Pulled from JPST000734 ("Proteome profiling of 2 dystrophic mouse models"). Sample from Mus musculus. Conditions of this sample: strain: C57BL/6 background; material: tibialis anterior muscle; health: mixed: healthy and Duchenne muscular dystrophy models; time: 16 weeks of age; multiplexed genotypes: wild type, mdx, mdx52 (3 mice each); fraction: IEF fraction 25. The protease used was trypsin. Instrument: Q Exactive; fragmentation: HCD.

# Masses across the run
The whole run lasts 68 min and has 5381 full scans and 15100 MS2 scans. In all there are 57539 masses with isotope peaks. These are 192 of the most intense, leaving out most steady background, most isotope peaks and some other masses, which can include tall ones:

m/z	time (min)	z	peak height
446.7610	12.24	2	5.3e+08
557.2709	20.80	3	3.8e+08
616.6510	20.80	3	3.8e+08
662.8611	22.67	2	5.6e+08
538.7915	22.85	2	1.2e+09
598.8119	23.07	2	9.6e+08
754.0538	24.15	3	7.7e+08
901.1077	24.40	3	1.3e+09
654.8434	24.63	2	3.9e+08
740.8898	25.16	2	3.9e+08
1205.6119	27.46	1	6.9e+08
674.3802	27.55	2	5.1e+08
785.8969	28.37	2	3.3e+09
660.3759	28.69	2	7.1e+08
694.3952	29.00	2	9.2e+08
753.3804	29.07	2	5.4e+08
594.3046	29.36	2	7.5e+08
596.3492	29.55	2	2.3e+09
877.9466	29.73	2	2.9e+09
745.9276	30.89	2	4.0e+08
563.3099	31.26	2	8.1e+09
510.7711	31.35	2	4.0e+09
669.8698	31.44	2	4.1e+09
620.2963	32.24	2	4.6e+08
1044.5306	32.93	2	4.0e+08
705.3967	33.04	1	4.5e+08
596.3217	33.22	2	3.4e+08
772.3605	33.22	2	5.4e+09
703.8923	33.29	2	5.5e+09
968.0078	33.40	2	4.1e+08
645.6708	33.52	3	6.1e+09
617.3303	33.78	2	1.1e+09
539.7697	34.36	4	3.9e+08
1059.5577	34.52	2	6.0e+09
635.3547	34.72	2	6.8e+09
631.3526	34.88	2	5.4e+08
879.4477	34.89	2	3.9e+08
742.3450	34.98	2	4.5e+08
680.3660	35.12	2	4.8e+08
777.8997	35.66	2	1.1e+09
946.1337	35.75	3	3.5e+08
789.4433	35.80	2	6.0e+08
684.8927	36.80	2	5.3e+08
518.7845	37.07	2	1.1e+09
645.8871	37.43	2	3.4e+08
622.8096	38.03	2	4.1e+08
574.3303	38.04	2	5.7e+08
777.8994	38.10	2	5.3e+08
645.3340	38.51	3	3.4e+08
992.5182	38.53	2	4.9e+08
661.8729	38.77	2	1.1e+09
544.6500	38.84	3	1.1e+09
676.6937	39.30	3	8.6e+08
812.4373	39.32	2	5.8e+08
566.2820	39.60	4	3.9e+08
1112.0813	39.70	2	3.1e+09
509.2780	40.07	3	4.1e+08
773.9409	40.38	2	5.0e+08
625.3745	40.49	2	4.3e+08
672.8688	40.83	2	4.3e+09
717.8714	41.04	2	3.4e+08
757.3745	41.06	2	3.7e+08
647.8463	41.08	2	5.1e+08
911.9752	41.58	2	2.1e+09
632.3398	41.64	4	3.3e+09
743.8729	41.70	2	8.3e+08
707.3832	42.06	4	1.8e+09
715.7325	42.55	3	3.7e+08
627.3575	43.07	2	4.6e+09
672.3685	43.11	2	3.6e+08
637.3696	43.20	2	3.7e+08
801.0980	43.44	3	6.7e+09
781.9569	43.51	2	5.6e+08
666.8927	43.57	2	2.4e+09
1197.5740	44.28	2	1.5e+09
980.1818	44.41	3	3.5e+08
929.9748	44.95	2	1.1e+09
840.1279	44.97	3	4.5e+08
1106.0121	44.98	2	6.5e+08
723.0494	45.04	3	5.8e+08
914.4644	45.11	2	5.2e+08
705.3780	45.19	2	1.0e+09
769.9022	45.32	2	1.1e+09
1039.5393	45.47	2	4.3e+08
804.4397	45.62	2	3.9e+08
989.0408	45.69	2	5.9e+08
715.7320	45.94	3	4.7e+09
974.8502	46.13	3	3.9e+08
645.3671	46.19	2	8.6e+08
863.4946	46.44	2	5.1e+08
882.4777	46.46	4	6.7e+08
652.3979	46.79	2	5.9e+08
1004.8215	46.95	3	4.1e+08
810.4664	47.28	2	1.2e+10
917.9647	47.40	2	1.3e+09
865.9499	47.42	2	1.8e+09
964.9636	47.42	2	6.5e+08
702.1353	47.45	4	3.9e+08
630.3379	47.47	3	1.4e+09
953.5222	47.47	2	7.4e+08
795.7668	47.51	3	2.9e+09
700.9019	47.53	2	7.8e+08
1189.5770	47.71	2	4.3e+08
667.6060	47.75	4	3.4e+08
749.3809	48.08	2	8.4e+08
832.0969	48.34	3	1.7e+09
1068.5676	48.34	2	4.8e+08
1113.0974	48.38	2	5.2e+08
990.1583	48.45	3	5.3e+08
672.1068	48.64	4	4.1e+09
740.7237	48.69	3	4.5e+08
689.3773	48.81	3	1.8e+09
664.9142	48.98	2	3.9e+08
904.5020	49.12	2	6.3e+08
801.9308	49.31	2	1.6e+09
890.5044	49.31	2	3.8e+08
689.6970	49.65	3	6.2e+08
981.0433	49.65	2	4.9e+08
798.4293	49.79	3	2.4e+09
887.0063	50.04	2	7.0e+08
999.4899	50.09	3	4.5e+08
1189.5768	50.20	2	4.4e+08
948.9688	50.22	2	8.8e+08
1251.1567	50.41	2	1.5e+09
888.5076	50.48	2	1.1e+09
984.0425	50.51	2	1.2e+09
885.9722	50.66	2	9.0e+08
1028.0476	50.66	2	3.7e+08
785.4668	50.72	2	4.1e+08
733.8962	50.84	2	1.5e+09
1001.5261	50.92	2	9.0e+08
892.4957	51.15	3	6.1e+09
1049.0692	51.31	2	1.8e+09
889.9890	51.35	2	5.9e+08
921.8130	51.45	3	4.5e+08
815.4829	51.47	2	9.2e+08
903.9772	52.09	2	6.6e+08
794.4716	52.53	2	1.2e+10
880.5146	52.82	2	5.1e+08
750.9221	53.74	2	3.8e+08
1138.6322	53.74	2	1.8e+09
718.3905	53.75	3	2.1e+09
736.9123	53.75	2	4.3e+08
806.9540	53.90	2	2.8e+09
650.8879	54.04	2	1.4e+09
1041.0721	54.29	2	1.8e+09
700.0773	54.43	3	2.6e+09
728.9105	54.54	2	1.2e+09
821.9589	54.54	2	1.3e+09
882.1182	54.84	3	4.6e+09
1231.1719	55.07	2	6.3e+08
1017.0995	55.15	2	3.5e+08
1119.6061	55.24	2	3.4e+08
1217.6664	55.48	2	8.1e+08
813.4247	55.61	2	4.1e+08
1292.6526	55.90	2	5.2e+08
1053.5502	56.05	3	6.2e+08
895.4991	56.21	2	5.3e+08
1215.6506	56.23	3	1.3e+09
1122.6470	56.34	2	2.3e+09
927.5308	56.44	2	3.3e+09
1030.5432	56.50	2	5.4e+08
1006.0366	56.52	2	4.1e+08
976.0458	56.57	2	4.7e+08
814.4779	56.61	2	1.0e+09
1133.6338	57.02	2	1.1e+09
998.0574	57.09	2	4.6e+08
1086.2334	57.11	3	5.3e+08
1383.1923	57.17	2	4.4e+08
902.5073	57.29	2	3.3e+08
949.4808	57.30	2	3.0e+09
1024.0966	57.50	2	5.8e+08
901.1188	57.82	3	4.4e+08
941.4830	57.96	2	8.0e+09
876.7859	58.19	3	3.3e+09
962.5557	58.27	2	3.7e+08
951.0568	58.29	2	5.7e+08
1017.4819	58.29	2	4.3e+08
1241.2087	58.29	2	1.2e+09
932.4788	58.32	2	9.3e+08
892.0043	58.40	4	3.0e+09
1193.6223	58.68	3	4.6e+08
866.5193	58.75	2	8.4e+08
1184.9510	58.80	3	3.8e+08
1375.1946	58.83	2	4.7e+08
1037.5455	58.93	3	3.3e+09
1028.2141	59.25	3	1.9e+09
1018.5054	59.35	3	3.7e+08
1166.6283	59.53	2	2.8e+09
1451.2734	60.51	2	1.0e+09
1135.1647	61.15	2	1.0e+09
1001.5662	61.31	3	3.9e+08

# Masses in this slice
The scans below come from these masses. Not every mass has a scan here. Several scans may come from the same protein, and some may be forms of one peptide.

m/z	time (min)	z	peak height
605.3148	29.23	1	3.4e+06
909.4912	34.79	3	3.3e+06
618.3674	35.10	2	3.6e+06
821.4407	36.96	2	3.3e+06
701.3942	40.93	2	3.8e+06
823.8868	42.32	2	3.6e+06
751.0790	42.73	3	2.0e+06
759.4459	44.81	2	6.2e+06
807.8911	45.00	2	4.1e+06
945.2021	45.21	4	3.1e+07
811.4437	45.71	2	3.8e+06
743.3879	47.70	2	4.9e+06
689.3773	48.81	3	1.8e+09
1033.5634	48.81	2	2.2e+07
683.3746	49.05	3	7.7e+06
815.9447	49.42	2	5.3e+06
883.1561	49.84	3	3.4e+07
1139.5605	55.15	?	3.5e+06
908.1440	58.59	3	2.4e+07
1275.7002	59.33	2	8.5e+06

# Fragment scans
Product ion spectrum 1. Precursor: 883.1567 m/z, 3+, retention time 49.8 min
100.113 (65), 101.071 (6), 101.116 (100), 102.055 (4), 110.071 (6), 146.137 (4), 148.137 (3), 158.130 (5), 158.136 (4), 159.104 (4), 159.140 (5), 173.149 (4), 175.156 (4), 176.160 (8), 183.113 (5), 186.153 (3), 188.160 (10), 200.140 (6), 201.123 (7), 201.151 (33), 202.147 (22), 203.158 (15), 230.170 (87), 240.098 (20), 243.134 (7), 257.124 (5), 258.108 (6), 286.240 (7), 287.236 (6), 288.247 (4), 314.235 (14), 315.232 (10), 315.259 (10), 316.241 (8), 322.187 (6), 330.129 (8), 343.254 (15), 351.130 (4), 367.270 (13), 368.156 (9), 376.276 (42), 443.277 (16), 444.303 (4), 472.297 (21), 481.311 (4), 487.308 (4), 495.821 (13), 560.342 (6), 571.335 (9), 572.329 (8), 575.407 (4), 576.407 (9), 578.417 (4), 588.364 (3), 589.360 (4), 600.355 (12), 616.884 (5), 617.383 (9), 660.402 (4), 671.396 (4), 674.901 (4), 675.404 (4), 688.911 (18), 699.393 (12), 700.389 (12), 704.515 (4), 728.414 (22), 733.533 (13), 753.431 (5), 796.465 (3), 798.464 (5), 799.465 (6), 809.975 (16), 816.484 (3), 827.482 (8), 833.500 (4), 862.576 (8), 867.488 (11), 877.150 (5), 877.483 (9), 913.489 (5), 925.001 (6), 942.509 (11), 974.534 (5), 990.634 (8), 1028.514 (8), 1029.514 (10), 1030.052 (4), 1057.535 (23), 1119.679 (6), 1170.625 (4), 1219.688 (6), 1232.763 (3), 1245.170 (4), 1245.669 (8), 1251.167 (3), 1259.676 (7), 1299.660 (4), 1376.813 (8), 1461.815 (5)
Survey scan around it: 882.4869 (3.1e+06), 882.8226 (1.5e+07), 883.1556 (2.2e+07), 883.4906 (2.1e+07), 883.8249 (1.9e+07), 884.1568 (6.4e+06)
Assignments: 376.276 is y_1 | 733.533 is y_2 | 367.270 is y_2(2+) | 862.576 is y_3 | 990.634 is y_4 | 495.821 is y_4(2+) | 1119.679 is y_5 | 560.342 is y_5(2+) | 1232.763 is y_6 | 616.884 is y_6(2+) | 660.402 is y_7(2+) | 1376.813 is y_8 | 688.911 is y_8(2+) | 753.431 is y_9(2+) | 809.975 is y_10(2+) | 867.488 is y_11(2+) | 925.001 is y_12(2+) | 343.254 is b_1 | 472.297 is b_2 | 600.355 is b_3 | 728.414 is b_4 | 1029.514 is b_7 | 487.308 is y_4-17(2+) | 315.259 is a_1 | 444.303 is a_2 | 877.150 is parent-18(3+) | 877.483 is parent-17(3+) | 101.071 is immonium Q | 102.055 is immonium E | 230.170 is cleaved tag
Sequence: (tmt)-LEQQADDLEGSLEQEK(tmt)K(tmt)
Posterior probability: 75%

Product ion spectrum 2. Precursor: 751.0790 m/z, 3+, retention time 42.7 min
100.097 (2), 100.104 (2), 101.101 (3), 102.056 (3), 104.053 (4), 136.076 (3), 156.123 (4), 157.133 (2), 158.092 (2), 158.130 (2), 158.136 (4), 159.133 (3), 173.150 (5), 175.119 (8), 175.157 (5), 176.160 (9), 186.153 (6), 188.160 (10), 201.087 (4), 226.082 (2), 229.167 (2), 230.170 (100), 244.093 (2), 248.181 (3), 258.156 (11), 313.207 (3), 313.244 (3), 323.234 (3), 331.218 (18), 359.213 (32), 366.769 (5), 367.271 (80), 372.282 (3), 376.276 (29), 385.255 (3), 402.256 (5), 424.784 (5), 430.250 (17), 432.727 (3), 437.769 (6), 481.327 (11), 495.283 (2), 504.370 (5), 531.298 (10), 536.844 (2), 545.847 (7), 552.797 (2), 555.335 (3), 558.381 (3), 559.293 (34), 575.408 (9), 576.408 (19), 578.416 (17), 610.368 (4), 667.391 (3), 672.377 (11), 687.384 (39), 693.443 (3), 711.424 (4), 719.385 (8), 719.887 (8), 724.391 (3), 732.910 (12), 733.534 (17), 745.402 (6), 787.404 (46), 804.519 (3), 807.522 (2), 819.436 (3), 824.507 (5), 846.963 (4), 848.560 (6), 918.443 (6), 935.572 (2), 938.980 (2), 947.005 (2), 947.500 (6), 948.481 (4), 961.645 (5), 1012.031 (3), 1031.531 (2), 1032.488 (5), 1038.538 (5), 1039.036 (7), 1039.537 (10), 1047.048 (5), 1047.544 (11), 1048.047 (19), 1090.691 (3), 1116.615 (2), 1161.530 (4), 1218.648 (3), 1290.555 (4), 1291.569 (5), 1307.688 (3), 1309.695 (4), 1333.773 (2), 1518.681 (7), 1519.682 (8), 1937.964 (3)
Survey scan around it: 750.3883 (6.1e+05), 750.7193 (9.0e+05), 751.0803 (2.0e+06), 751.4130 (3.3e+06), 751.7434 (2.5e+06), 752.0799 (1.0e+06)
Assignments: 376.276 is y_1 | 733.534 is y_2 | 367.271 is y_2(2+) | 848.560 is y_3 | 424.784 is y_3(2+) | 961.645 is y_4 | 481.327 is y_4(2+) | 1090.691 is y_5 | 545.847 is y_5(2+) | 610.368 is y_6(2+) | 1333.773 is y_7 | 667.391 is y_7(2+) | 732.910 is y_8(2+) | 846.963 is y_10(2+) | 947.005 is y_12(2+) | 359.213 is b_1 | 430.250 is b_2 | 559.293 is b_3 | 672.377 is b_4 | 787.404 is b_5 | 918.443 is b_6 | 1032.488 is b_7 | 1161.530 is b_8 | 1518.681 is b_11 | 536.844 is y_5-18(2+) | 724.391 is y_8-17(2+) | 331.218 is a_1 | 402.256 is a_2 | 531.298 is a_3 | 745.402 is parent-17(3+) | 201.087 is int(AE) | 226.082 is int(NE-18) | 244.093 is int(NE) | 102.056 is immonium E | 104.053 is immonium M | 230.170 is cleaved tag | 1519.682 is b_11 isotope
Sequence: (tmt)-EAELDMNEELDK(tmt)K(tmt)
Posterior probability: 99%
Protein: Platelet-activating factor acetylhydrolase IB subunit beta (Pafah1b1, P63005)

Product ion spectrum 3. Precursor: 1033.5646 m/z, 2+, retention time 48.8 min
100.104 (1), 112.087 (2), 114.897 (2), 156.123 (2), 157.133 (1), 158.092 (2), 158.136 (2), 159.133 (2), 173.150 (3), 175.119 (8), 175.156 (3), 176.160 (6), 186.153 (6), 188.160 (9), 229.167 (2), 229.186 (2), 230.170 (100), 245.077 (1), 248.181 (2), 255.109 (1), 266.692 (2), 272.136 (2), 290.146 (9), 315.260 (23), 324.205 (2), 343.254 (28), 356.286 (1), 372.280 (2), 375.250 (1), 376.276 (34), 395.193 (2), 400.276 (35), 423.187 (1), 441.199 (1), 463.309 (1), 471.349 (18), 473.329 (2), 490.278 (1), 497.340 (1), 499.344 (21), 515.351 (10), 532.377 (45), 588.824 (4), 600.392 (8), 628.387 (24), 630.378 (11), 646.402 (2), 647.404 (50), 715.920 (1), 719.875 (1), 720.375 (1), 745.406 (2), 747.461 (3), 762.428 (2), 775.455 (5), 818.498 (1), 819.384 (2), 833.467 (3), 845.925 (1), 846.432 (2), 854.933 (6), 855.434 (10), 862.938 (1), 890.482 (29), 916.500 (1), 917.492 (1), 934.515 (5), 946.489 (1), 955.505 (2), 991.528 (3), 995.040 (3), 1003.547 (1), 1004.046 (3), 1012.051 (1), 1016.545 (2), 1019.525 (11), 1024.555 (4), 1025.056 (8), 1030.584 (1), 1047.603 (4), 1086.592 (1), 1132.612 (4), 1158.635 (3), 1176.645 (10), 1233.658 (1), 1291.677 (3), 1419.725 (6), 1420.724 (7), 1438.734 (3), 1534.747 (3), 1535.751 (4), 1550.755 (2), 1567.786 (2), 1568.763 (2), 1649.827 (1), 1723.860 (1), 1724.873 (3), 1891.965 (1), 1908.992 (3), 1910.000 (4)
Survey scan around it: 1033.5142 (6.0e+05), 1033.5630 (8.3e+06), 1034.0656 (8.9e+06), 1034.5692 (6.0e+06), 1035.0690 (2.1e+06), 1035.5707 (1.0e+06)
Assignments: 376.276 is y_1 | 532.377 is y_2 | 647.404 is y_3 | 762.428 is y_4 | 833.467 is y_5 | 934.515 is y_6 | 1047.603 is y_7 | 1176.645 is y_8 | 588.824 is y_8(2+) | 1291.677 is y_9 | 1438.734 is y_10 | 719.875 is y_10(2+) | 1567.786 is y_11 | 1723.860 is y_13 | 343.254 is b_1 | 400.276 is b_2 | 499.344 is b_3 | 628.387 is b_4 | 775.455 is b_5 | 890.482 is b_6 | 1019.525 is b_7 | 1132.612 is b_8 | 1233.658 is b_9 | 1419.725 is b_11 | 1534.747 is b_12 | 845.925 is b_13(2+) | 515.351 is y_2-17 | 630.378 is y_3-17 | 745.406 is y_4-17 | 916.500 is y_6-18 | 917.492 is y_6-17 | 1158.635 is y_8-18 | 1420.724 is y_10-18 | 1550.755 is y_11-17 | 1649.827 is y_12-17 | 315.260 is a_1 | 372.280 is a_2 | 471.349 is a_3 | 600.392 is a_4 | 747.461 is a_5 | 991.528 is a_7 | 1024.555 is parent-18(2+) | 1025.056 is parent-17(2+) | 245.077 is int(DE) | 272.136 is int(DR) | 112.087 is immonium R-17 | 230.170 is cleaved tag | 720.375 is y_10(2+) isotope | 846.432 is b_13(2+) isotope | 1535.751 is b_12 isotope
Sequence: (tmt)-LGVEFDEITADDRK(tmt)
Posterior probability: 99%
Protein: Fatty acid-binding protein, adipocyte (Fabp4, P04117)

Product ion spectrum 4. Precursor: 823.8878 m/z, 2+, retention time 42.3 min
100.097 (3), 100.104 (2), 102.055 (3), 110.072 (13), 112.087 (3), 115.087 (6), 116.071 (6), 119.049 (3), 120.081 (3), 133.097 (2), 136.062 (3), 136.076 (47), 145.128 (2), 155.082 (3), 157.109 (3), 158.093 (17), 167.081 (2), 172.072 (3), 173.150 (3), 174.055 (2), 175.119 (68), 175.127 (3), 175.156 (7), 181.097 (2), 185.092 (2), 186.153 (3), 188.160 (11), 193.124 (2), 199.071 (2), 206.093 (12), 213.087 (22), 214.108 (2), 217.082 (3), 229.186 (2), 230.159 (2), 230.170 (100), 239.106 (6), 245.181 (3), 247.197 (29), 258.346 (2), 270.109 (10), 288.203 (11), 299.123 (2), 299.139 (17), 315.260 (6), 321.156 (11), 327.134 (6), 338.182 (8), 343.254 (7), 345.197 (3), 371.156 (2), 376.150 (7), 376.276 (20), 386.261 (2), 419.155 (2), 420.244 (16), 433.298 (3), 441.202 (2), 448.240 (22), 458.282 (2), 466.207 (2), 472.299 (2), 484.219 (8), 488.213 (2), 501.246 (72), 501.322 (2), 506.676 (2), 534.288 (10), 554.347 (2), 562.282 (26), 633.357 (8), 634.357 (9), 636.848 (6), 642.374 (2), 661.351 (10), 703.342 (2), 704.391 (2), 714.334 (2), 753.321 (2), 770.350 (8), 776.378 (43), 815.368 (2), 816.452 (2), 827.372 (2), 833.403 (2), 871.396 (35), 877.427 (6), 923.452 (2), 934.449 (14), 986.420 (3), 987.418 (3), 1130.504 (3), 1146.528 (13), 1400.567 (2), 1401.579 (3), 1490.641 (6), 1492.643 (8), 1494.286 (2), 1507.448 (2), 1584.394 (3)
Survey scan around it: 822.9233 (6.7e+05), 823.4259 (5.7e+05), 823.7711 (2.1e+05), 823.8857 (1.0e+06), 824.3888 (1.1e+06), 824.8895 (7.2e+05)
Assignments: 175.119 is y_1 | 338.182 is y_2 | 501.246 is y_3 | 770.350 is y_6 | 871.396 is y_7 | 986.420 is y_8 | 448.240 is b_1 | 562.282 is b_2 | 661.351 is b_3 | 776.378 is b_4 | 877.427 is b_5 | 934.449 is b_6 | 1146.528 is b_8 | 157.109 is y_1-18 | 158.093 is y_1-17 | 321.156 is y_2-17 | 484.219 is y_3-17 | 753.321 is y_6-17 | 420.244 is a_1 | 534.288 is a_2 | 633.357 is a_3 | 815.368 is parent-17(2+) | 155.082 is int(GP) | 185.092 is int(PD-28) | 199.071 is int(DT-18) | 213.087 is int(PD) | 217.082 is int(DT) | 270.109 is int(GPD) | 299.139 is int(YY-28) | 327.134 is int(YY) | 371.156 is int(DTGP) | 376.150 is int(PDY) | 112.087 is immonium R-17 | 136.076 is immonium Y | 230.170 is cleaved tag | 987.418 is y_8 isotope
Sequence: (tmt)-W(diox)NVDTGPDYYR
Posterior probability: 90%
Protein: Dual specificity phosphatase 29 (Dusp29, Q8BK84)

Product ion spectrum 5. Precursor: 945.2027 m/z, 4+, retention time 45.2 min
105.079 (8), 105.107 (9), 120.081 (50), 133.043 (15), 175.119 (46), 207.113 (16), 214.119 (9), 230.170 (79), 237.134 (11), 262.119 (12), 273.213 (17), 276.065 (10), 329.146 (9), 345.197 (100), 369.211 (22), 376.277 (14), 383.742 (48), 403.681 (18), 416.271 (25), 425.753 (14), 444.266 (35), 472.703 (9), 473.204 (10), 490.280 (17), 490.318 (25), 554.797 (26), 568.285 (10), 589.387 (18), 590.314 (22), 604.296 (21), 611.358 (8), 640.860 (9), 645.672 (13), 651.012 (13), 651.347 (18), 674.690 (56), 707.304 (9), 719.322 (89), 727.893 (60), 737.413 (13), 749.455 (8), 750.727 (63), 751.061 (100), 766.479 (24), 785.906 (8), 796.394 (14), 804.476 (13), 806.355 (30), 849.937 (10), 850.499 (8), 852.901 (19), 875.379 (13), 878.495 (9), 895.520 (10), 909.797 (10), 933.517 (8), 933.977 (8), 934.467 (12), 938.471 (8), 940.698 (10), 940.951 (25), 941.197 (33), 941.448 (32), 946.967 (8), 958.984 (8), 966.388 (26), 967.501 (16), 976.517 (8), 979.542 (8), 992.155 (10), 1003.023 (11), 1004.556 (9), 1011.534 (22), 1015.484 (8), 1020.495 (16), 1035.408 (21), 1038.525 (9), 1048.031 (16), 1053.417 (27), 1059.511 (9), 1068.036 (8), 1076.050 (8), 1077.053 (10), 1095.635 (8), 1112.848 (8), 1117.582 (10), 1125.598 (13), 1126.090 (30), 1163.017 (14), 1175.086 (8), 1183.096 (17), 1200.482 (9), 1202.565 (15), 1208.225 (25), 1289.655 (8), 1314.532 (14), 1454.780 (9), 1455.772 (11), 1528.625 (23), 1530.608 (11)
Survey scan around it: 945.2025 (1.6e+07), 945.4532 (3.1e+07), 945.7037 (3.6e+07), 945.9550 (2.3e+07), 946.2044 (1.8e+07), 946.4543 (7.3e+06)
Assignments: 175.119 is y_1 | 766.479 is y_4 | 383.742 is y_4(2+) | 895.520 is y_5 | 1095.635 is y_7 | 640.860 is y_9(2+) | 1454.780 is y_11 | 727.893 is y_11(2+) | 651.012 is y_15(3+) | 1011.534 is y_16(2+) | 674.690 is y_16(3+) | 1076.050 is y_17(2+) | 750.727 is y_18(3+) | 1183.096 is y_19(2+) | 1289.655 is y_21(2+) | 1020.495 is y_25(3+) | 345.197 is b_1 | 444.266 is b_2 | 604.296 is b_3 | 719.322 is b_4 | 806.355 is b_5 | 966.388 is b_6 | 1053.417 is b_7 | 1200.482 is b_8 | 1314.532 is b_9 | 1528.625 is b_11 | 749.455 is y_4-17 | 878.495 is y_5-17 | 967.501 is y_15-17(2+) | 1003.023 is y_16-17(2+) | 1035.408 is b_7-18 | 416.271 is a_2 | 940.698 is parent-18(4+) | 940.951 is parent-17(4+) | 214.119 is int(NV) | 262.119 is int(FN) | 276.065 is int(C(cam)D) | 329.146 is int(NVD) | 120.081 is immonium F | 133.043 is immonium C(cam) | 230.170 is cleaved tag | 651.347 is y_15(3+) isotope | 751.061 is y_18(3+) isotope | 941.197 is parent-17(4+) isotope | 941.448 is parent-17(4+) 2nd isotope | 1455.772 is y_11 isotope
Sequence: (tmt)-DVC(cam)DSC(cam)SFNVDVEAPRQDSSGQSLESFK(tmt)R
Posterior probability: 99%
Protein: Myosin-binding protein C, fast-type (Mybpc2, Q5XKE0)

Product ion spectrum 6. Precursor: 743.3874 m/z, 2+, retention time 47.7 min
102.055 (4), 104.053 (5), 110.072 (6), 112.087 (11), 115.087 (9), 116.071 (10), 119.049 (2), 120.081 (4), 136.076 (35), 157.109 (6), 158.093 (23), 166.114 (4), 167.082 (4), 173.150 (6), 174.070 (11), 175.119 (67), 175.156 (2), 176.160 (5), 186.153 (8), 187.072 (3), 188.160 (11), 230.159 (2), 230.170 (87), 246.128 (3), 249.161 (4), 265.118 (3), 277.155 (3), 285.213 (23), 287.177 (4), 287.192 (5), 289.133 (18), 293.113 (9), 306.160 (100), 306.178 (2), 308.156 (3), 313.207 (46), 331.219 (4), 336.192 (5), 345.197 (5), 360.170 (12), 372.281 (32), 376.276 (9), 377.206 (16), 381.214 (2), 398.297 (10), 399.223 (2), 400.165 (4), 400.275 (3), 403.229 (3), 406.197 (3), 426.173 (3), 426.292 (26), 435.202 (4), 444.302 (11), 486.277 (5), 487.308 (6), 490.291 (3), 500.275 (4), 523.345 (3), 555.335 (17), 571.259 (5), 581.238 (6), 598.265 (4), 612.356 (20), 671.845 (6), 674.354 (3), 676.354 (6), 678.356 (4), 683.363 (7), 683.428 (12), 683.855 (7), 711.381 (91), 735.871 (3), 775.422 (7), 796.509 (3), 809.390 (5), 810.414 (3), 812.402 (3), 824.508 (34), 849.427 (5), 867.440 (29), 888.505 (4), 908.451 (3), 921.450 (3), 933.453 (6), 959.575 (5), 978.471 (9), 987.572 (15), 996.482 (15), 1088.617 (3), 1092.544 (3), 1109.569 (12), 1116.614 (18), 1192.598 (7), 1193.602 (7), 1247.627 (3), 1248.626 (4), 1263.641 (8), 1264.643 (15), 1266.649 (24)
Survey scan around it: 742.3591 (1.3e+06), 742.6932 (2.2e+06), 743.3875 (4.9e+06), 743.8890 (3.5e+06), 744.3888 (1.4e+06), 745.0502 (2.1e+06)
Assignments: 175.119 is y_1 | 306.160 is y_2 | 435.202 is y_3 | 598.265 is y_4 | 810.414 is y_6 | 867.440 is y_7 | 996.482 is y_8 | 1109.569 is y_9 | 377.206 is b_1 | 490.291 is b_2 | 676.354 is b_4 | 775.422 is b_5 | 888.505 is b_6 | 157.109 is y_1-18 | 158.093 is y_1-17 | 289.133 is y_2-17 | 581.238 is y_4-17 | 849.427 is y_7-18 | 978.471 is y_8-18 | 1092.544 is y_9-17 | 426.292 is b_2-64 | 555.335 is b_3-64 | 612.356 is b_4-64 | 824.508 is b_6-64 | 987.572 is b_7-64 | 1116.614 is b_8-64 | 399.223 is int(IEGV) | 406.197 is int(LYE) | 102.055 is immonium E | 104.053 is immonium M | 112.087 is immonium R-17 | 136.076 is immonium Y | 230.170 is cleaved tag
Sequence: (tmt)-M(ox)IEGVLYEMR
Posterior probability: 99%
Protein: Myosin-binding protein C, fast-type (Mybpc2, Q5XKE0)

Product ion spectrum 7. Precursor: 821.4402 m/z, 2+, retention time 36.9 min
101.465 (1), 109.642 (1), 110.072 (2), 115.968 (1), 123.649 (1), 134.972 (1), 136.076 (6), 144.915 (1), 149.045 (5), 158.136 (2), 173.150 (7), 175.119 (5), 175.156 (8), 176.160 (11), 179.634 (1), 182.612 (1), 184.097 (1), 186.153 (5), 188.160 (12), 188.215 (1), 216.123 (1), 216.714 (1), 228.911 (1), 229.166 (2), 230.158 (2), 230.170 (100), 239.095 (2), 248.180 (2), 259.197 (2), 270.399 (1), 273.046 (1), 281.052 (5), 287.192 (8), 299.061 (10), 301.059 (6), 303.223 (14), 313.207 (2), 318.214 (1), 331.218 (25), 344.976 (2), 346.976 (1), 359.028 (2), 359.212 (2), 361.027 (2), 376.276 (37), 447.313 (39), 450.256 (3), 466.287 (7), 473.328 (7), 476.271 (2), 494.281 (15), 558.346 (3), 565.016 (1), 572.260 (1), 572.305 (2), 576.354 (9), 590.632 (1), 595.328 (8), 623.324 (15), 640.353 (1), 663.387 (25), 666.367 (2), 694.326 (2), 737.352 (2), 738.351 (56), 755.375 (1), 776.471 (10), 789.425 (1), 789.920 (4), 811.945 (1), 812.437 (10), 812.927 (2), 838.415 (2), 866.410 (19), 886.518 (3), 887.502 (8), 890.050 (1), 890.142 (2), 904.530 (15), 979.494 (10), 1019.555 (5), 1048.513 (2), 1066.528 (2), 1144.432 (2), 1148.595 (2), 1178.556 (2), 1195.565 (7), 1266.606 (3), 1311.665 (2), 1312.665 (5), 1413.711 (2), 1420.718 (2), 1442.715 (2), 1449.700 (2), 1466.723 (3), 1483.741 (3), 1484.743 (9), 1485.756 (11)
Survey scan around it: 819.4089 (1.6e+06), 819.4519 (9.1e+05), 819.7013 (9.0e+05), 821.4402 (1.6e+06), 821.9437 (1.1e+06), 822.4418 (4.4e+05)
Assignments: 376.276 is y_1 | 447.313 is y_2 | 576.354 is y_3 | 663.387 is y_4 | 776.471 is y_5 | 904.530 is y_6 | 1019.555 is y_7 | 1148.595 is y_8 | 1311.665 is y_9 | 331.218 is b_1 | 494.281 is b_2 | 623.324 is b_3 | 738.351 is b_4 | 866.410 is b_5 | 979.494 is b_6 | 1066.528 is b_7 | 1195.565 is b_8 | 1266.606 is b_9 | 558.346 is y_3-18 | 886.518 is y_6-18 | 887.502 is y_6-17 | 476.271 is b_2-18 | 1048.513 is b_7-18 | 303.223 is a_1 | 466.287 is a_2 | 595.328 is a_3 | 838.415 is a_5 | 812.437 is parent-18(2+) | 812.927 is parent-17(2+) | 136.076 is immonium Y | 230.170 is cleaved tag
Sequence: (tmt)-TYEDQLSEAK(tmt)
Posterior probability: 99%
Protein: Myosin-7B (Myh7b, A2AQP0)

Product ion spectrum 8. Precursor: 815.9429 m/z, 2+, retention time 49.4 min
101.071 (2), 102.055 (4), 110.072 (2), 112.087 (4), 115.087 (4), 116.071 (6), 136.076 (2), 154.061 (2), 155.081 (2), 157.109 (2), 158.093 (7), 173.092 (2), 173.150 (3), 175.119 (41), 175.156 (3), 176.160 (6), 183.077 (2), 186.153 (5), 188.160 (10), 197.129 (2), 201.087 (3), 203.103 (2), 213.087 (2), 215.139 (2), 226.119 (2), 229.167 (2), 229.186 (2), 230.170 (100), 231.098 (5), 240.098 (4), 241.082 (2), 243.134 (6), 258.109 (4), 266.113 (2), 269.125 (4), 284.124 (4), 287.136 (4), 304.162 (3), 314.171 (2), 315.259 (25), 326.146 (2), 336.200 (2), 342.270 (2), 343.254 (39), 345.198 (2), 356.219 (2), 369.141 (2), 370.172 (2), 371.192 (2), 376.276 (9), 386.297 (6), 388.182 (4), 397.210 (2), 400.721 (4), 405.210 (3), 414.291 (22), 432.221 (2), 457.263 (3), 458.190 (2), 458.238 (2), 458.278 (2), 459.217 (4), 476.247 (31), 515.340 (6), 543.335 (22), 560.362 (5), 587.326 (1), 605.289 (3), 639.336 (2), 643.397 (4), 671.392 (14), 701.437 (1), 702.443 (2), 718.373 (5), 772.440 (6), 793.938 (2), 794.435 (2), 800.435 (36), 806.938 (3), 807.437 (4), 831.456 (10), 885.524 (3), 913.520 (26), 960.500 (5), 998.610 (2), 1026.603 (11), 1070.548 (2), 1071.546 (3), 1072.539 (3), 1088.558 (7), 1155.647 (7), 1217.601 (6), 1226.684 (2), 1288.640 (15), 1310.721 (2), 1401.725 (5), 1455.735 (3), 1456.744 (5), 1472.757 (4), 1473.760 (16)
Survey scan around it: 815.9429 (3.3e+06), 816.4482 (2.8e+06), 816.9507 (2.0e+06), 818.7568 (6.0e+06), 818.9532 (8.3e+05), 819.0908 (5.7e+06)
Assignments: 175.119 is y_1 | 304.162 is y_2 | 405.210 is y_3 | 476.247 is y_4 | 605.289 is y_5 | 718.373 is y_6 | 831.456 is y_7 | 960.500 is y_8 | 1088.558 is y_9 | 1217.601 is y_10 | 1288.640 is y_11 | 343.254 is b_1 | 414.291 is b_2 | 543.335 is b_3 | 671.392 is b_4 | 800.435 is b_5 | 913.520 is b_6 | 1026.603 is b_7 | 1155.647 is b_8 | 1226.684 is b_9 | 157.109 is y_1-18 | 158.093 is y_1-17 | 287.136 is y_2-17 | 388.182 is y_3-17 | 458.238 is y_4-18 | 459.217 is y_4-17 | 1070.548 is y_9-18 | 315.259 is a_1 | 386.297 is a_2 | 515.340 is a_3 | 643.397 is a_4 | 772.440 is a_5 | 885.524 is a_6 | 998.610 is a_7 | 806.938 is parent-18(2+) | 807.437 is parent-17(2+) | 155.081 is int(AT-18) | 173.092 is int(AT) | 183.077 is int(AE-18) | 201.087 is int(AE) | 203.103 is int(TE-28) | 213.087 is int(TE-18) | 215.139 is int(EL-28) | 231.098 is int(TE) | 240.098 is int(EQ-18) | 243.134 is int(EL) | 258.109 is int(EQ) | 314.171 is int(LEA) | 356.219 is int(ELL) | 371.192 is int(QEL) | 458.190 is int(AEQE) | 101.071 is immonium Q | 102.055 is immonium E | 112.087 is immonium R-17 | 230.170 is cleaved tag
Sequence: (tmt)-LAEQELLEATER
Posterior probability: 90%
Protein: Myosin-7B (Myh7b, A2AQP0)

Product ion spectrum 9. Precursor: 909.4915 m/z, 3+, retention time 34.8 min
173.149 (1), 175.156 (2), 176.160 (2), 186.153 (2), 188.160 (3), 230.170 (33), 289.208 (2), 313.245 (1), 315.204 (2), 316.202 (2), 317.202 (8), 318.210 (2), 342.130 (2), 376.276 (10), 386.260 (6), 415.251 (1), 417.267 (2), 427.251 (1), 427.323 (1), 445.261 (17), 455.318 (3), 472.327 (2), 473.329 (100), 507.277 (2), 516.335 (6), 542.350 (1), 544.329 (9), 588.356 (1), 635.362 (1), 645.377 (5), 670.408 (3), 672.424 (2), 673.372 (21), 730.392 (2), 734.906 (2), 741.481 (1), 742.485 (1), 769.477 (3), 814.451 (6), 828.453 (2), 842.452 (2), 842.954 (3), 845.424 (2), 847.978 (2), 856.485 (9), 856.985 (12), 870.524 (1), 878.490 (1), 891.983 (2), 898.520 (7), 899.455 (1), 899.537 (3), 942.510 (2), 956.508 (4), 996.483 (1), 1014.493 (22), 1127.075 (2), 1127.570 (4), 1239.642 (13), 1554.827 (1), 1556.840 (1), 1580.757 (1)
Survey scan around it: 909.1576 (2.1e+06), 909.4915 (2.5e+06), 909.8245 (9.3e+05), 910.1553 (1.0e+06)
Assignments: 376.276 is y_1 | 473.329 is y_2 | 588.356 is y_3 | 814.451 is y_5 | 856.485 is y_11(2+) | 317.202 is b_1 | 445.261 is b_2 | 544.329 is b_3 | 673.372 is b_4 | 1014.493 is b_7 | 734.906 is b_9(2+) | 842.452 is b_11(2+) | 891.983 is b_12(2+) | 956.508 is b_13(2+) | 1127.075 is b_16(2+) | 455.318 is y_2-18 | 1239.642 is y_9-18 | 847.978 is y_11-17(2+) | 427.251 is b_2-18 | 996.483 is b_7-18 | 289.208 is a_1 | 417.267 is a_2 | 516.335 is a_3 | 645.377 is a_4 | 342.130 is int(PED) | 542.350 is int(PK(tmt)S) | 670.408 is int(PK(tmt)SQ) | 672.424 is int(K(tmt)SQV) | 769.477 is int(PK(tmt)SQV) | 898.520 is int(PK(tmt)SQVE) | 230.170 is cleaved tag | 842.954 is b_11(2+) isotope | 856.985 is y_11(2+) isotope | 1127.570 is b_16(2+) isotope
Sequence: (tmt)-SQVEPEDPK(tmt)SQVEPEDPK(tmt) as its M+1 isotope
Posterior probability: 99%
Protein: Opioid growth factor receptor (Ogfr, Q99PG2)

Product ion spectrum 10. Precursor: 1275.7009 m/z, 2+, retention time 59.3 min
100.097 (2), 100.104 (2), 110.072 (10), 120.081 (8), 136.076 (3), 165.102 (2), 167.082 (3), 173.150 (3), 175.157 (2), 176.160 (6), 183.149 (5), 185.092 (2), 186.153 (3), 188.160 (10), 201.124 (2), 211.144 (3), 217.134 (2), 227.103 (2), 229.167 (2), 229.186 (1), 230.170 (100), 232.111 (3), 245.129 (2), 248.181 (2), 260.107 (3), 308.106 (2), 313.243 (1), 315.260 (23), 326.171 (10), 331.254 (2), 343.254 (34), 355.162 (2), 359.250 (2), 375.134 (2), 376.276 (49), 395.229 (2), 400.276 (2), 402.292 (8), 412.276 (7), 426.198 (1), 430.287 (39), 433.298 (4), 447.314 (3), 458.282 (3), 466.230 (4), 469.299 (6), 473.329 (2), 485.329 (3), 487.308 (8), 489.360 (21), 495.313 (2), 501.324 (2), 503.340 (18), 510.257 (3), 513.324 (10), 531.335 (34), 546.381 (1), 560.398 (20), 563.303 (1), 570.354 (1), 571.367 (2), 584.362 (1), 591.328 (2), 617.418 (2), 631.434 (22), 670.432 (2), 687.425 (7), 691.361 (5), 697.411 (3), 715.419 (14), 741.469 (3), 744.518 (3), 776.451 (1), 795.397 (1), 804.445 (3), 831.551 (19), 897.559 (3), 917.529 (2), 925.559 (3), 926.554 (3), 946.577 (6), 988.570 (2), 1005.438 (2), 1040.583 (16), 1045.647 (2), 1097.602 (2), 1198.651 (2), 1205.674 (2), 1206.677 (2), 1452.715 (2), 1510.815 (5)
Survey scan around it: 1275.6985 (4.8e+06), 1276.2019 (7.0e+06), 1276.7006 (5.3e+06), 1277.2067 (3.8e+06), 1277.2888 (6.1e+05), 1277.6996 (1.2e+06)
Assignments: 376.276 is y_1 | 489.360 is y_2 | 560.398 is y_3 | 631.434 is y_4 | 744.518 is y_5 | 831.551 is y_6 | 946.577 is y_7 | 1045.647 is y_8 | 1205.674 is y_9 | 1510.815 is y_12 | 343.254 is b_1 | 430.287 is b_2 | 531.335 is b_3 | 715.419 is b_5 | 925.559 is b_7 | 1040.583 is b_8 | 1097.602 is b_9 | 1198.651 is b_10 | 359.250 is y_1-17 | 412.276 is b_2-18 | 513.324 is b_3-18 | 697.411 is b_5-18 | 315.260 is a_1 | 402.292 is a_2 | 503.340 is a_3 | 687.425 is a_5 | 897.559 is a_7 | 167.082 is int(PS-18) | 183.149 is int(PL-28) | 185.092 is int(PS) | 201.124 is int(SI) | 211.144 is int(PL) | 232.111 is int(C(cam)V-28) | 260.107 is int(C(cam)V) | 308.106 is int(FC(cam)) | 326.171 is int(PLD) | 375.134 is int(C(cam)VD) | 395.229 is int(PSPL) | 510.257 is int(PSPLD) | 120.081 is immonium F | 230.170 is cleaved tag | 926.554 is b_7 isotope | 1206.677 is y_9 isotope
Sequence: (tmt)-LSTPSPLDGTFC(cam)VDSIAALK(tmt)
Posterior probability: 99%
Protein: Three-prime repair exonuclease 1 (Trex1, Q91XB0)

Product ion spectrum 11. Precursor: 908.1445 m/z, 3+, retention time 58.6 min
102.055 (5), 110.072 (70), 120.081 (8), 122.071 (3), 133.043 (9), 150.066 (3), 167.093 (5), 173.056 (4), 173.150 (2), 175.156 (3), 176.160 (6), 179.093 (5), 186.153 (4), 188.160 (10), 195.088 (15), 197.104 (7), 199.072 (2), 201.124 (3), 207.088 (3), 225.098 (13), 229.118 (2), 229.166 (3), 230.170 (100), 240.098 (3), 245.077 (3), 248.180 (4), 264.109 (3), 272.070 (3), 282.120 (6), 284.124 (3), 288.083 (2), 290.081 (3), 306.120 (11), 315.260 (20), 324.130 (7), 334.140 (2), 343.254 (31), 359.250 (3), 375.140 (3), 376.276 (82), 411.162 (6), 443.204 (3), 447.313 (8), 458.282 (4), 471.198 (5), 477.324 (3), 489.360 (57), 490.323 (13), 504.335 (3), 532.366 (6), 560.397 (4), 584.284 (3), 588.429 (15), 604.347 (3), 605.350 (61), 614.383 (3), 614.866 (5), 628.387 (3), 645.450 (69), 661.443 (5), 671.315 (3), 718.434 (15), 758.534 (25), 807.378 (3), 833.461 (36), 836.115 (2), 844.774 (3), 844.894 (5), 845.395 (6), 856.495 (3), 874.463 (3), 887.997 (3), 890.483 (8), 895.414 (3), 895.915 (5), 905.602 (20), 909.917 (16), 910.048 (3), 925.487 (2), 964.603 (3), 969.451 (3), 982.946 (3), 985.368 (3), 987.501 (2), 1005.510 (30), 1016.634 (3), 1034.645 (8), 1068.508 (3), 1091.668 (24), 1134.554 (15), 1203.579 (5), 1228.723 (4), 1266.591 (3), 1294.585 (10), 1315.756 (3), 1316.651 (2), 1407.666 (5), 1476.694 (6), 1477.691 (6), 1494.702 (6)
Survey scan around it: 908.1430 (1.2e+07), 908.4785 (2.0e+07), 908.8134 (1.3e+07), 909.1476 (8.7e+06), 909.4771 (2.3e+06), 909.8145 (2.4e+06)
Assignments: 376.276 is y_1 | 489.360 is y_2 | 588.429 is y_3 | 645.450 is y_4 | 758.534 is y_5 | 905.602 is y_6 | 1034.645 is y_7 | 1091.668 is y_8 | 1228.723 is y_9 | 614.866 is y_9(2+) | 1315.756 is y_10 | 343.254 is b_1 | 490.323 is b_2 | 605.350 is b_3 | 718.434 is b_4 | 833.461 is b_5 | 890.483 is b_6 | 1005.510 is b_7 | 1134.554 is b_8 | 1294.585 is b_9 | 1407.666 is b_10 | 1494.702 is b_11 | 844.894 is b_13(2+) | 982.946 is b_15(2+) | 359.250 is y_1-17 | 1016.634 is y_7-18 | 987.501 is b_7-18 | 1476.694 is b_11-18 | 807.378 is b_12-18(2+) | 315.260 is a_1 | 1266.591 is a_9 | 167.093 is int(HG-28) | 173.056 is int(DG) | 195.088 is int(HG) | 197.104 is int(SH-28) | 201.124 is int(LS) | 207.088 is int(SH-18) | 225.098 is int(SH) | 229.118 is int(DL) | 245.077 is int(DE) | 264.109 is int(SHG-18) | 272.070 is int(EC(cam)-18) | 282.120 is int(SHG) | 288.083 is int(DGD) | 290.081 is int(EC(cam)) | 306.120 is int(HGE-18) | 324.130 is int(HGE) | 334.140 is int(GEF) | 411.162 is int(SHGE) | 471.198 is int(HGEF) | 102.055 is immonium E | 110.072 is immonium H | 120.081 is immonium F | 133.043 is immonium C(cam) | 230.170 is cleaved tag | 845.395 is b_13(2+) isotope | 1477.691 is b_11-18 isotope
Sequence: (tmt)-IFDLDGDEC(cam)LSHGEFLGVLK(tmt)
Posterior probability: 99%
Protein: Calcium uptake protein 2, mitochondrial (Micu2, Q8CD10)

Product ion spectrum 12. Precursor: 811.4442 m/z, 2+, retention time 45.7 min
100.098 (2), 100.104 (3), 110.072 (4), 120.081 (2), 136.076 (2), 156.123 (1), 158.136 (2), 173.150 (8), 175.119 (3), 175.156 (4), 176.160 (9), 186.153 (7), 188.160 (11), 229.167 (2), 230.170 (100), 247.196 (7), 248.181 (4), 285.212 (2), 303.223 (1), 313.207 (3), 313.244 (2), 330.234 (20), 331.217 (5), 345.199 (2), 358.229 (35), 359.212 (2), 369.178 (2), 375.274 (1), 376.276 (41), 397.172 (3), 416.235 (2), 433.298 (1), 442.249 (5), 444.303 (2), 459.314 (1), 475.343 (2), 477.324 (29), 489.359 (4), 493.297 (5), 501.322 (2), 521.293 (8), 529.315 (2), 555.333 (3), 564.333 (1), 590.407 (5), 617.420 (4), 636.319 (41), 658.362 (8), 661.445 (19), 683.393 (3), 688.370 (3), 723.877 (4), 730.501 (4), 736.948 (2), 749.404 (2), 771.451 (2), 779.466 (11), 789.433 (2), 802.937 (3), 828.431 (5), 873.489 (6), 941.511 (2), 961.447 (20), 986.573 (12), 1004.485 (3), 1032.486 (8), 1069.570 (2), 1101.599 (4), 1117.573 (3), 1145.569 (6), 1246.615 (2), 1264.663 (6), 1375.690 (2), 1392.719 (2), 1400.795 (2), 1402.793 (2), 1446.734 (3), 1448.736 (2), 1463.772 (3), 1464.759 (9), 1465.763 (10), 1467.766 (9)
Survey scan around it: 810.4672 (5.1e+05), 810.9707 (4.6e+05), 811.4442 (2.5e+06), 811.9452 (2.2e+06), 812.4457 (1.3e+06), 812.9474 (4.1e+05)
Assignments: 376.276 is y_1 | 477.324 is y_2 | 590.407 is y_3 | 661.445 is y_4 | 873.489 is y_6 | 986.573 is y_7 | 1101.599 is y_8 | 1264.663 is y_9 | 358.229 is b_1 | 521.293 is b_2 | 636.319 is b_3 | 749.404 is b_4 | 961.447 is b_6 | 1032.486 is b_7 | 1145.569 is b_8 | 1246.615 is b_9 | 459.314 is y_2-18 | 330.234 is a_1 | 493.297 is a_2 | 1004.485 is a_7 | 1117.573 is a_8 | 802.937 is parent-17(2+) | 397.172 is int(ID(-h2o)DA) | 136.076 is immonium Y | 230.170 is cleaved tag
Sequence: (tmt)-QYDID(-h2o)DAITK(tmt)
Posterior probability: 50%
Alternatives: (tmt)-QYDIDD(-h2o)AITK(tmt) [40%]
Protein: Plectin (Plec, Q9QXS1)

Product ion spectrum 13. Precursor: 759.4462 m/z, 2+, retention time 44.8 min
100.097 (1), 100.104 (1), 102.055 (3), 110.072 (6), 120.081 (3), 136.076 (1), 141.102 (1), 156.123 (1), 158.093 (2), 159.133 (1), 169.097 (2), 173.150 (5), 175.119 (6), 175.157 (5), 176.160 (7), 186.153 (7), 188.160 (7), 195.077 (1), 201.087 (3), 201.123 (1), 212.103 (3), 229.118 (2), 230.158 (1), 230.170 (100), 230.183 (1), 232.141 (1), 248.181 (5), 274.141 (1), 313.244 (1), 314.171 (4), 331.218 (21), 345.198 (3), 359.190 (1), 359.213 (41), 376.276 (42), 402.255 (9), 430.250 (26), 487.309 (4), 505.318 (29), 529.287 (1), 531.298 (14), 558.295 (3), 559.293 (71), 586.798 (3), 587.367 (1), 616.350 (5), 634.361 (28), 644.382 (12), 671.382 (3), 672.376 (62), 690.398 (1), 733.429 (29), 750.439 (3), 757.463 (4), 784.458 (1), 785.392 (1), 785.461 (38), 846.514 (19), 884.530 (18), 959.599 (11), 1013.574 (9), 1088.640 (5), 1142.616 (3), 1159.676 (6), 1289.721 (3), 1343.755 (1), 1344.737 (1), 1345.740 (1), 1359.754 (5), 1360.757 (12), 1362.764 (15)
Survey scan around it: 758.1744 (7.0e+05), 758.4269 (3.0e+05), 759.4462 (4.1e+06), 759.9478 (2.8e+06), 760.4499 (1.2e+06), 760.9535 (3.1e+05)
Assignments: 376.276 is y_1 | 505.318 is y_2 | 634.361 is y_3 | 733.429 is y_4 | 846.514 is y_5 | 959.599 is y_6 | 1088.640 is y_7 | 1159.676 is y_8 | 359.213 is b_1 | 430.250 is b_2 | 559.293 is b_3 | 672.376 is b_4 | 785.461 is b_5 | 884.530 is b_6 | 1013.574 is b_7 | 1142.616 is b_8 | 487.309 is y_2-18 | 616.350 is y_3-18 | 331.218 is a_1 | 402.255 is a_2 | 531.298 is a_3 | 644.382 is a_4 | 757.463 is a_5 | 750.439 is parent-18(2+) | 201.087 is int(AE) | 201.123 is int(VE-28) | 229.118 is int(VE) | 314.171 is int(AEL) | 102.055 is immonium E | 230.170 is cleaved tag
Sequence: (tmt)-EAELIVEEK(tmt)
Posterior probability: 99%
Protein: Myosin-binding protein C, fast-type (Mybpc2, Q5XKE0)

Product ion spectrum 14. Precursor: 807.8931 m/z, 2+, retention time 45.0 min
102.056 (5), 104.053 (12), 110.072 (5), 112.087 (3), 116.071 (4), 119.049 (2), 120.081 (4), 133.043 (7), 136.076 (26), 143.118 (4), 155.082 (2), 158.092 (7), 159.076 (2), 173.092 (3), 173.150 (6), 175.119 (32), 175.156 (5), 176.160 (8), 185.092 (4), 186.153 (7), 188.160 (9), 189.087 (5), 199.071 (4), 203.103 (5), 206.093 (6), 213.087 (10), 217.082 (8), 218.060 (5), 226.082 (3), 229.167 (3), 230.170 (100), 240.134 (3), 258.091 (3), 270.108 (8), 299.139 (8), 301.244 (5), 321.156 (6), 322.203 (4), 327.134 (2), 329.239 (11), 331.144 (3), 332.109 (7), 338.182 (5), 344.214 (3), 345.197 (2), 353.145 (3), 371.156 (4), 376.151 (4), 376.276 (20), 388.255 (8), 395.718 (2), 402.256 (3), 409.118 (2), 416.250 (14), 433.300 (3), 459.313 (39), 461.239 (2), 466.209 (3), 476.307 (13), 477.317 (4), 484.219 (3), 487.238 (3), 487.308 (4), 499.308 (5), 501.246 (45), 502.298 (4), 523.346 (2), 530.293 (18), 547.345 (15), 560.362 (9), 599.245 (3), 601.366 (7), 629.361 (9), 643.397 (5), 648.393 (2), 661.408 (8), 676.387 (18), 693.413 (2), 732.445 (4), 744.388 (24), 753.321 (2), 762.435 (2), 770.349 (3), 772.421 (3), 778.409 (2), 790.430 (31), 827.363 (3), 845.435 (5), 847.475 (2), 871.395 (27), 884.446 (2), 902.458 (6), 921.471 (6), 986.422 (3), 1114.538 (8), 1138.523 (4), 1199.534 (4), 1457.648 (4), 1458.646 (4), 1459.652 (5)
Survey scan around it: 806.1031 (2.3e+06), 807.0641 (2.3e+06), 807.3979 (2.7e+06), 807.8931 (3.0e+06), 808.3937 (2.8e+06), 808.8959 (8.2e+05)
Relative to scan 4, this peptide measures about 31.99 Da lighter. Shared peaks include scan 4's y_1, y_2, y_3, y_6, y_7 and y_8. Shifted by that mass: scan 4's b_1 to 416.250, b_2 to 530.293, b_3 to 629.361, b_4 to 744.388, b_5 to 845.435.
Assignments: 175.119 is y_1 | 338.182 is y_2 | 501.246 is y_3 | 770.349 is y_6 | 871.395 is y_7 | 986.422 is y_8 | 1199.534 is y_10 | 416.250 is b_1 | 530.293 is b_2 | 629.361 is b_3 | 744.388 is b_4 | 845.435 is b_5 | 902.458 is b_6 | 1114.538 is b_8 | 158.092 is y_1-17 | 321.156 is y_2-17 | 484.219 is y_3-17 | 599.245 is y_4-17 | 753.321 is y_6-17 | 884.446 is b_6-18 | 388.255 is a_1 | 502.298 is a_2 | 601.366 is a_3 | 270.108 is int(GPD) | 371.156 is int(DTGP) | 376.151 is int(PDY) | 112.087 is immonium R-17 | 136.076 is immonium Y | 230.170 is cleaved tag
Sequence: (tmt)-WNVDTGPDYYR
Posterior probability: 99%
Protein: Dual specificity phosphatase 29 (Dusp29, Q8BK84)

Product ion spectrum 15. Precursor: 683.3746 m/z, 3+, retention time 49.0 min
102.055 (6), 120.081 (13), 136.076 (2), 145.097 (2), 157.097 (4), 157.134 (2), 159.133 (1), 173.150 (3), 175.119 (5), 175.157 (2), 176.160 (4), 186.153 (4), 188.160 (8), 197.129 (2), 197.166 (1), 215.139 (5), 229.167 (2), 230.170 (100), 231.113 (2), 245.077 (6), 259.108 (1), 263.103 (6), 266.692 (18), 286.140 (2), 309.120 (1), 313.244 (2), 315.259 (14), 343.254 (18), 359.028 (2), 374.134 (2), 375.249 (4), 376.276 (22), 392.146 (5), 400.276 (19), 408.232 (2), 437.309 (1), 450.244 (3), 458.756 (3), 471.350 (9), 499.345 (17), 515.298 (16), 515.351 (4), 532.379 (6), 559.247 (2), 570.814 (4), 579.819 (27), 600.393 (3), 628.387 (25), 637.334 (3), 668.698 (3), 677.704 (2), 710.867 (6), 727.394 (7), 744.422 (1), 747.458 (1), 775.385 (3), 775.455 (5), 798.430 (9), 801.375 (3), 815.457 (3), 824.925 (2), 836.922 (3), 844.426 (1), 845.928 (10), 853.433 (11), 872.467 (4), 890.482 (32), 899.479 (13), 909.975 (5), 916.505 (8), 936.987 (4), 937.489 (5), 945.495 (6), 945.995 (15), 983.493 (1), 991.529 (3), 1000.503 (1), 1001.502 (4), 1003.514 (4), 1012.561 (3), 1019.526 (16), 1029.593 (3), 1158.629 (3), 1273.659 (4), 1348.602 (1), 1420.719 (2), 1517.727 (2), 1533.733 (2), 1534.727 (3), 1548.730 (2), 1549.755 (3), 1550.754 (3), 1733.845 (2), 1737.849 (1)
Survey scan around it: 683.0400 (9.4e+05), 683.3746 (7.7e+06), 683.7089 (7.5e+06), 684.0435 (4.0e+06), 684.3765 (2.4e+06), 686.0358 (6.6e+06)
Assignments: 376.276 is y_1 | 532.379 is y_2 | 266.692 is y_2(2+) | 744.422 is y_4 | 815.457 is y_5 | 408.232 is y_5(2+) | 916.505 is y_6 | 458.756 is y_6(2+) | 1029.593 is y_7 | 515.298 is y_7(2+) | 1158.629 is y_8 | 579.819 is y_8(2+) | 1273.659 is y_9 | 637.334 is y_9(2+) | 1420.719 is y_10 | 710.867 is y_10(2+) | 775.385 is y_11(2+) | 824.925 is y_12(2+) | 853.433 is y_13(2+) | 343.254 is b_1 | 400.276 is b_2 | 499.345 is b_3 | 628.387 is b_4 | 775.455 is b_5 | 890.482 is b_6 | 1019.526 is b_7 | 836.922 is b_13(2+) | 515.351 is y_2-17 | 727.394 is y_4-17 | 798.430 is y_5-17 | 899.479 is y_6-17 | 450.244 is y_6-17(2+) | 1012.561 is y_7-17 | 570.814 is y_8-18(2+) | 844.426 is y_13-18(2+) | 872.467 is b_6-18 | 315.259 is a_1 | 471.350 is a_3 | 600.393 is a_4 | 747.458 is a_5 | 991.529 is a_7 | 677.704 is parent-17(3+) | 157.097 is int(GV) | 197.129 is int(IT-18) | 215.139 is int(IT) | 245.077 is int(DE) | 263.103 is int(FD) | 286.140 is int(GVE) | 374.134 is int(EFD-18) | 392.146 is int(EFD) | 102.055 is immonium E | 120.081 is immonium F | 230.170 is cleaved tag
Sequence: (tmt)-LGVEFDEITAD(-h2o)DRK(tmt)
Posterior probability: 45%
Alternatives: (tmt)-LGVEFDEITADD(-h2o)RK(tmt) [45%]
Protein: Fatty acid-binding protein, adipocyte (Fabp4, P04117)

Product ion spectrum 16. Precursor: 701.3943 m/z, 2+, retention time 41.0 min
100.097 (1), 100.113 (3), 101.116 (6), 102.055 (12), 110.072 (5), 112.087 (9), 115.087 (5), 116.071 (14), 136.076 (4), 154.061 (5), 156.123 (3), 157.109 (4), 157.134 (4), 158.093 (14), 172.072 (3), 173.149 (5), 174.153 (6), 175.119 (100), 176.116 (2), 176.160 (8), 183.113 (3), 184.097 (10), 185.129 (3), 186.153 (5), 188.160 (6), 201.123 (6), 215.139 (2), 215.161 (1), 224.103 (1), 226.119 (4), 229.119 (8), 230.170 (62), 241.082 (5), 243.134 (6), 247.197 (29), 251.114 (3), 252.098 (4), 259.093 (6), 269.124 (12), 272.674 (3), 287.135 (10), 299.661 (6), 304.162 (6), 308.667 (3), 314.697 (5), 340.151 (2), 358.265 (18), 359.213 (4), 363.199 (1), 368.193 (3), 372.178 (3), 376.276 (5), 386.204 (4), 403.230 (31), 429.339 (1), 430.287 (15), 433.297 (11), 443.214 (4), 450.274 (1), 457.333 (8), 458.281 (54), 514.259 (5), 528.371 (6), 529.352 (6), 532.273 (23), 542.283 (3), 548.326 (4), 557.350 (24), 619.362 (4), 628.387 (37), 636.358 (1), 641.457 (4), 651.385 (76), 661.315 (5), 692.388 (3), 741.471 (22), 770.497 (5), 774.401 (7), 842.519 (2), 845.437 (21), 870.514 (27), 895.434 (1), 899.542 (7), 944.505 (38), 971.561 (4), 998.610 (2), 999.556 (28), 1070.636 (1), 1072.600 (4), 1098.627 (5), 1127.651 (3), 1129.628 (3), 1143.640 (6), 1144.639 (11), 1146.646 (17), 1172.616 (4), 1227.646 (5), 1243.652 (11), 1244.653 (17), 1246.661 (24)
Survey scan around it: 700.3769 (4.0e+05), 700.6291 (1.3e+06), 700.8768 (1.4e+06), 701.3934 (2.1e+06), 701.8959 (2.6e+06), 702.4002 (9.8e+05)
Assignments: 175.119 is y_1 | 304.162 is y_2 | 403.230 is y_3 | 532.273 is y_4 | 661.315 is y_5 | 774.401 is y_6 | 845.437 is y_7 | 944.505 is y_8 | 458.281 is b_1 | 557.350 is b_2 | 628.387 is b_3 | 741.471 is b_4 | 870.514 is b_5 | 999.556 is b_6 | 1098.627 is b_7 | 157.109 is y_1-18 | 158.093 is y_1-17 | 287.135 is y_2-17 | 386.204 is y_3-17 | 514.259 is y_4-18 | 430.287 is a_1 | 529.352 is a_2 | 842.519 is a_5 | 971.561 is a_6 | 1070.636 is a_7 | 692.388 is parent-18(2+) | 157.134 is int(AL-28) | 185.129 is int(AL) | 201.123 is int(EV-28) | 215.139 is int(LE-28) | 229.119 is int(EV) | 241.082 is int(EE-18) | 243.134 is int(LE) | 259.093 is int(EE) | 372.178 is int(LEE) | 443.214 is int(ALEE) | 102.055 is immonium E | 112.087 is immonium R-17 | 230.170 is cleaved tag
Sequence: (tmt)-K(succ)VALEEVER
Posterior probability: 90%
Protein: Plectin (Plec, Q9QXS1)

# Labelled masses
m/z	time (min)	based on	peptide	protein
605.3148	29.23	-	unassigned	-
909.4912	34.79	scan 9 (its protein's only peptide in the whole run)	(tmt)-SQVEPEDPK(tmt)SQVEPEDPK(tmt) as its M+1 isotope	Ogfr (rests on one peptide)
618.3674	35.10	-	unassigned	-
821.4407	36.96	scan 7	(tmt)-TYEDQLSEAK(tmt)	Myh7b
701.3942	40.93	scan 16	(tmt)-K(succ)VALEEVER	Plec
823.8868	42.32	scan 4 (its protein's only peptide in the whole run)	(tmt)-W(diox)NVDTGPDYYR	Dusp29 (rests on one peptide)
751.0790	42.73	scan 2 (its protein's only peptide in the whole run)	(tmt)-EAELDMNEELDK(tmt)K(tmt)	Pafah1b1 (rests on one peptide)
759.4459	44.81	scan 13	(tmt)-EAELIVEEK(tmt)	Mybpc2
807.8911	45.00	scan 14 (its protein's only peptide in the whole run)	(tmt)-WNVDTGPDYYR	Dusp29 (rests on one peptide)
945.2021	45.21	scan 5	(tmt)-DVC(cam)DSC(cam)SFNVDVEAPRQDSSGQSLESFK(tmt)R	Mybpc2
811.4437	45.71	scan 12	(tmt)-QYDID(-h2o)DAITK(tmt) (site uncertain)	Plec
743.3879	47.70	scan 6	(tmt)-M(ox)IEGVLYEMR	Mybpc2
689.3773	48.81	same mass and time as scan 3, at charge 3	(tmt)-LGVEFDEITADDRK(tmt)	Fabp4
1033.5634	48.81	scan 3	(tmt)-LGVEFDEITADDRK(tmt)	Fabp4
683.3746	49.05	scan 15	(tmt)-LGVEFDEITAD(-h2o)DRK(tmt) (site uncertain)	Fabp4
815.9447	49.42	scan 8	(tmt)-LAEQELLEATER	Myh7b
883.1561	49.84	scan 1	(tmt)-LEQQADDLEGSLEQEK(tmt)K(tmt) (uncertain)	-
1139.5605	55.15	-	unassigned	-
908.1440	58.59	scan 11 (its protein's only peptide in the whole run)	(tmt)-IFDLDGDEC(cam)LSHGEFLGVLK(tmt)	Micu2 (rests on one peptide)
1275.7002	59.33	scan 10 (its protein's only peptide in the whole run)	(tmt)-LSTPSPLDGTFC(cam)VDSIAALK(tmt)	Trex1 (rests on one peptide)

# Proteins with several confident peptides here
- Scans 5, 6 and 13: 3 peptides of Myosin-binding protein C, fast-type (Mybpc2, Q5XKE0). These scans cover residues 138-166, 424-432 and 698-707 of its 1136 residues.
- Scans 7 and 8: 2 peptides of Myosin-7B (Myh7b, A2AQP0). These scans cover residues 1258-1267 and 1708-1719 of its 1941 residues.
- Scans 12 and 16: 2 peptides of Plectin (Plec, Q9QXS1). These scans cover residues 2150-2158 and 4346-4355 of its 4691 residues.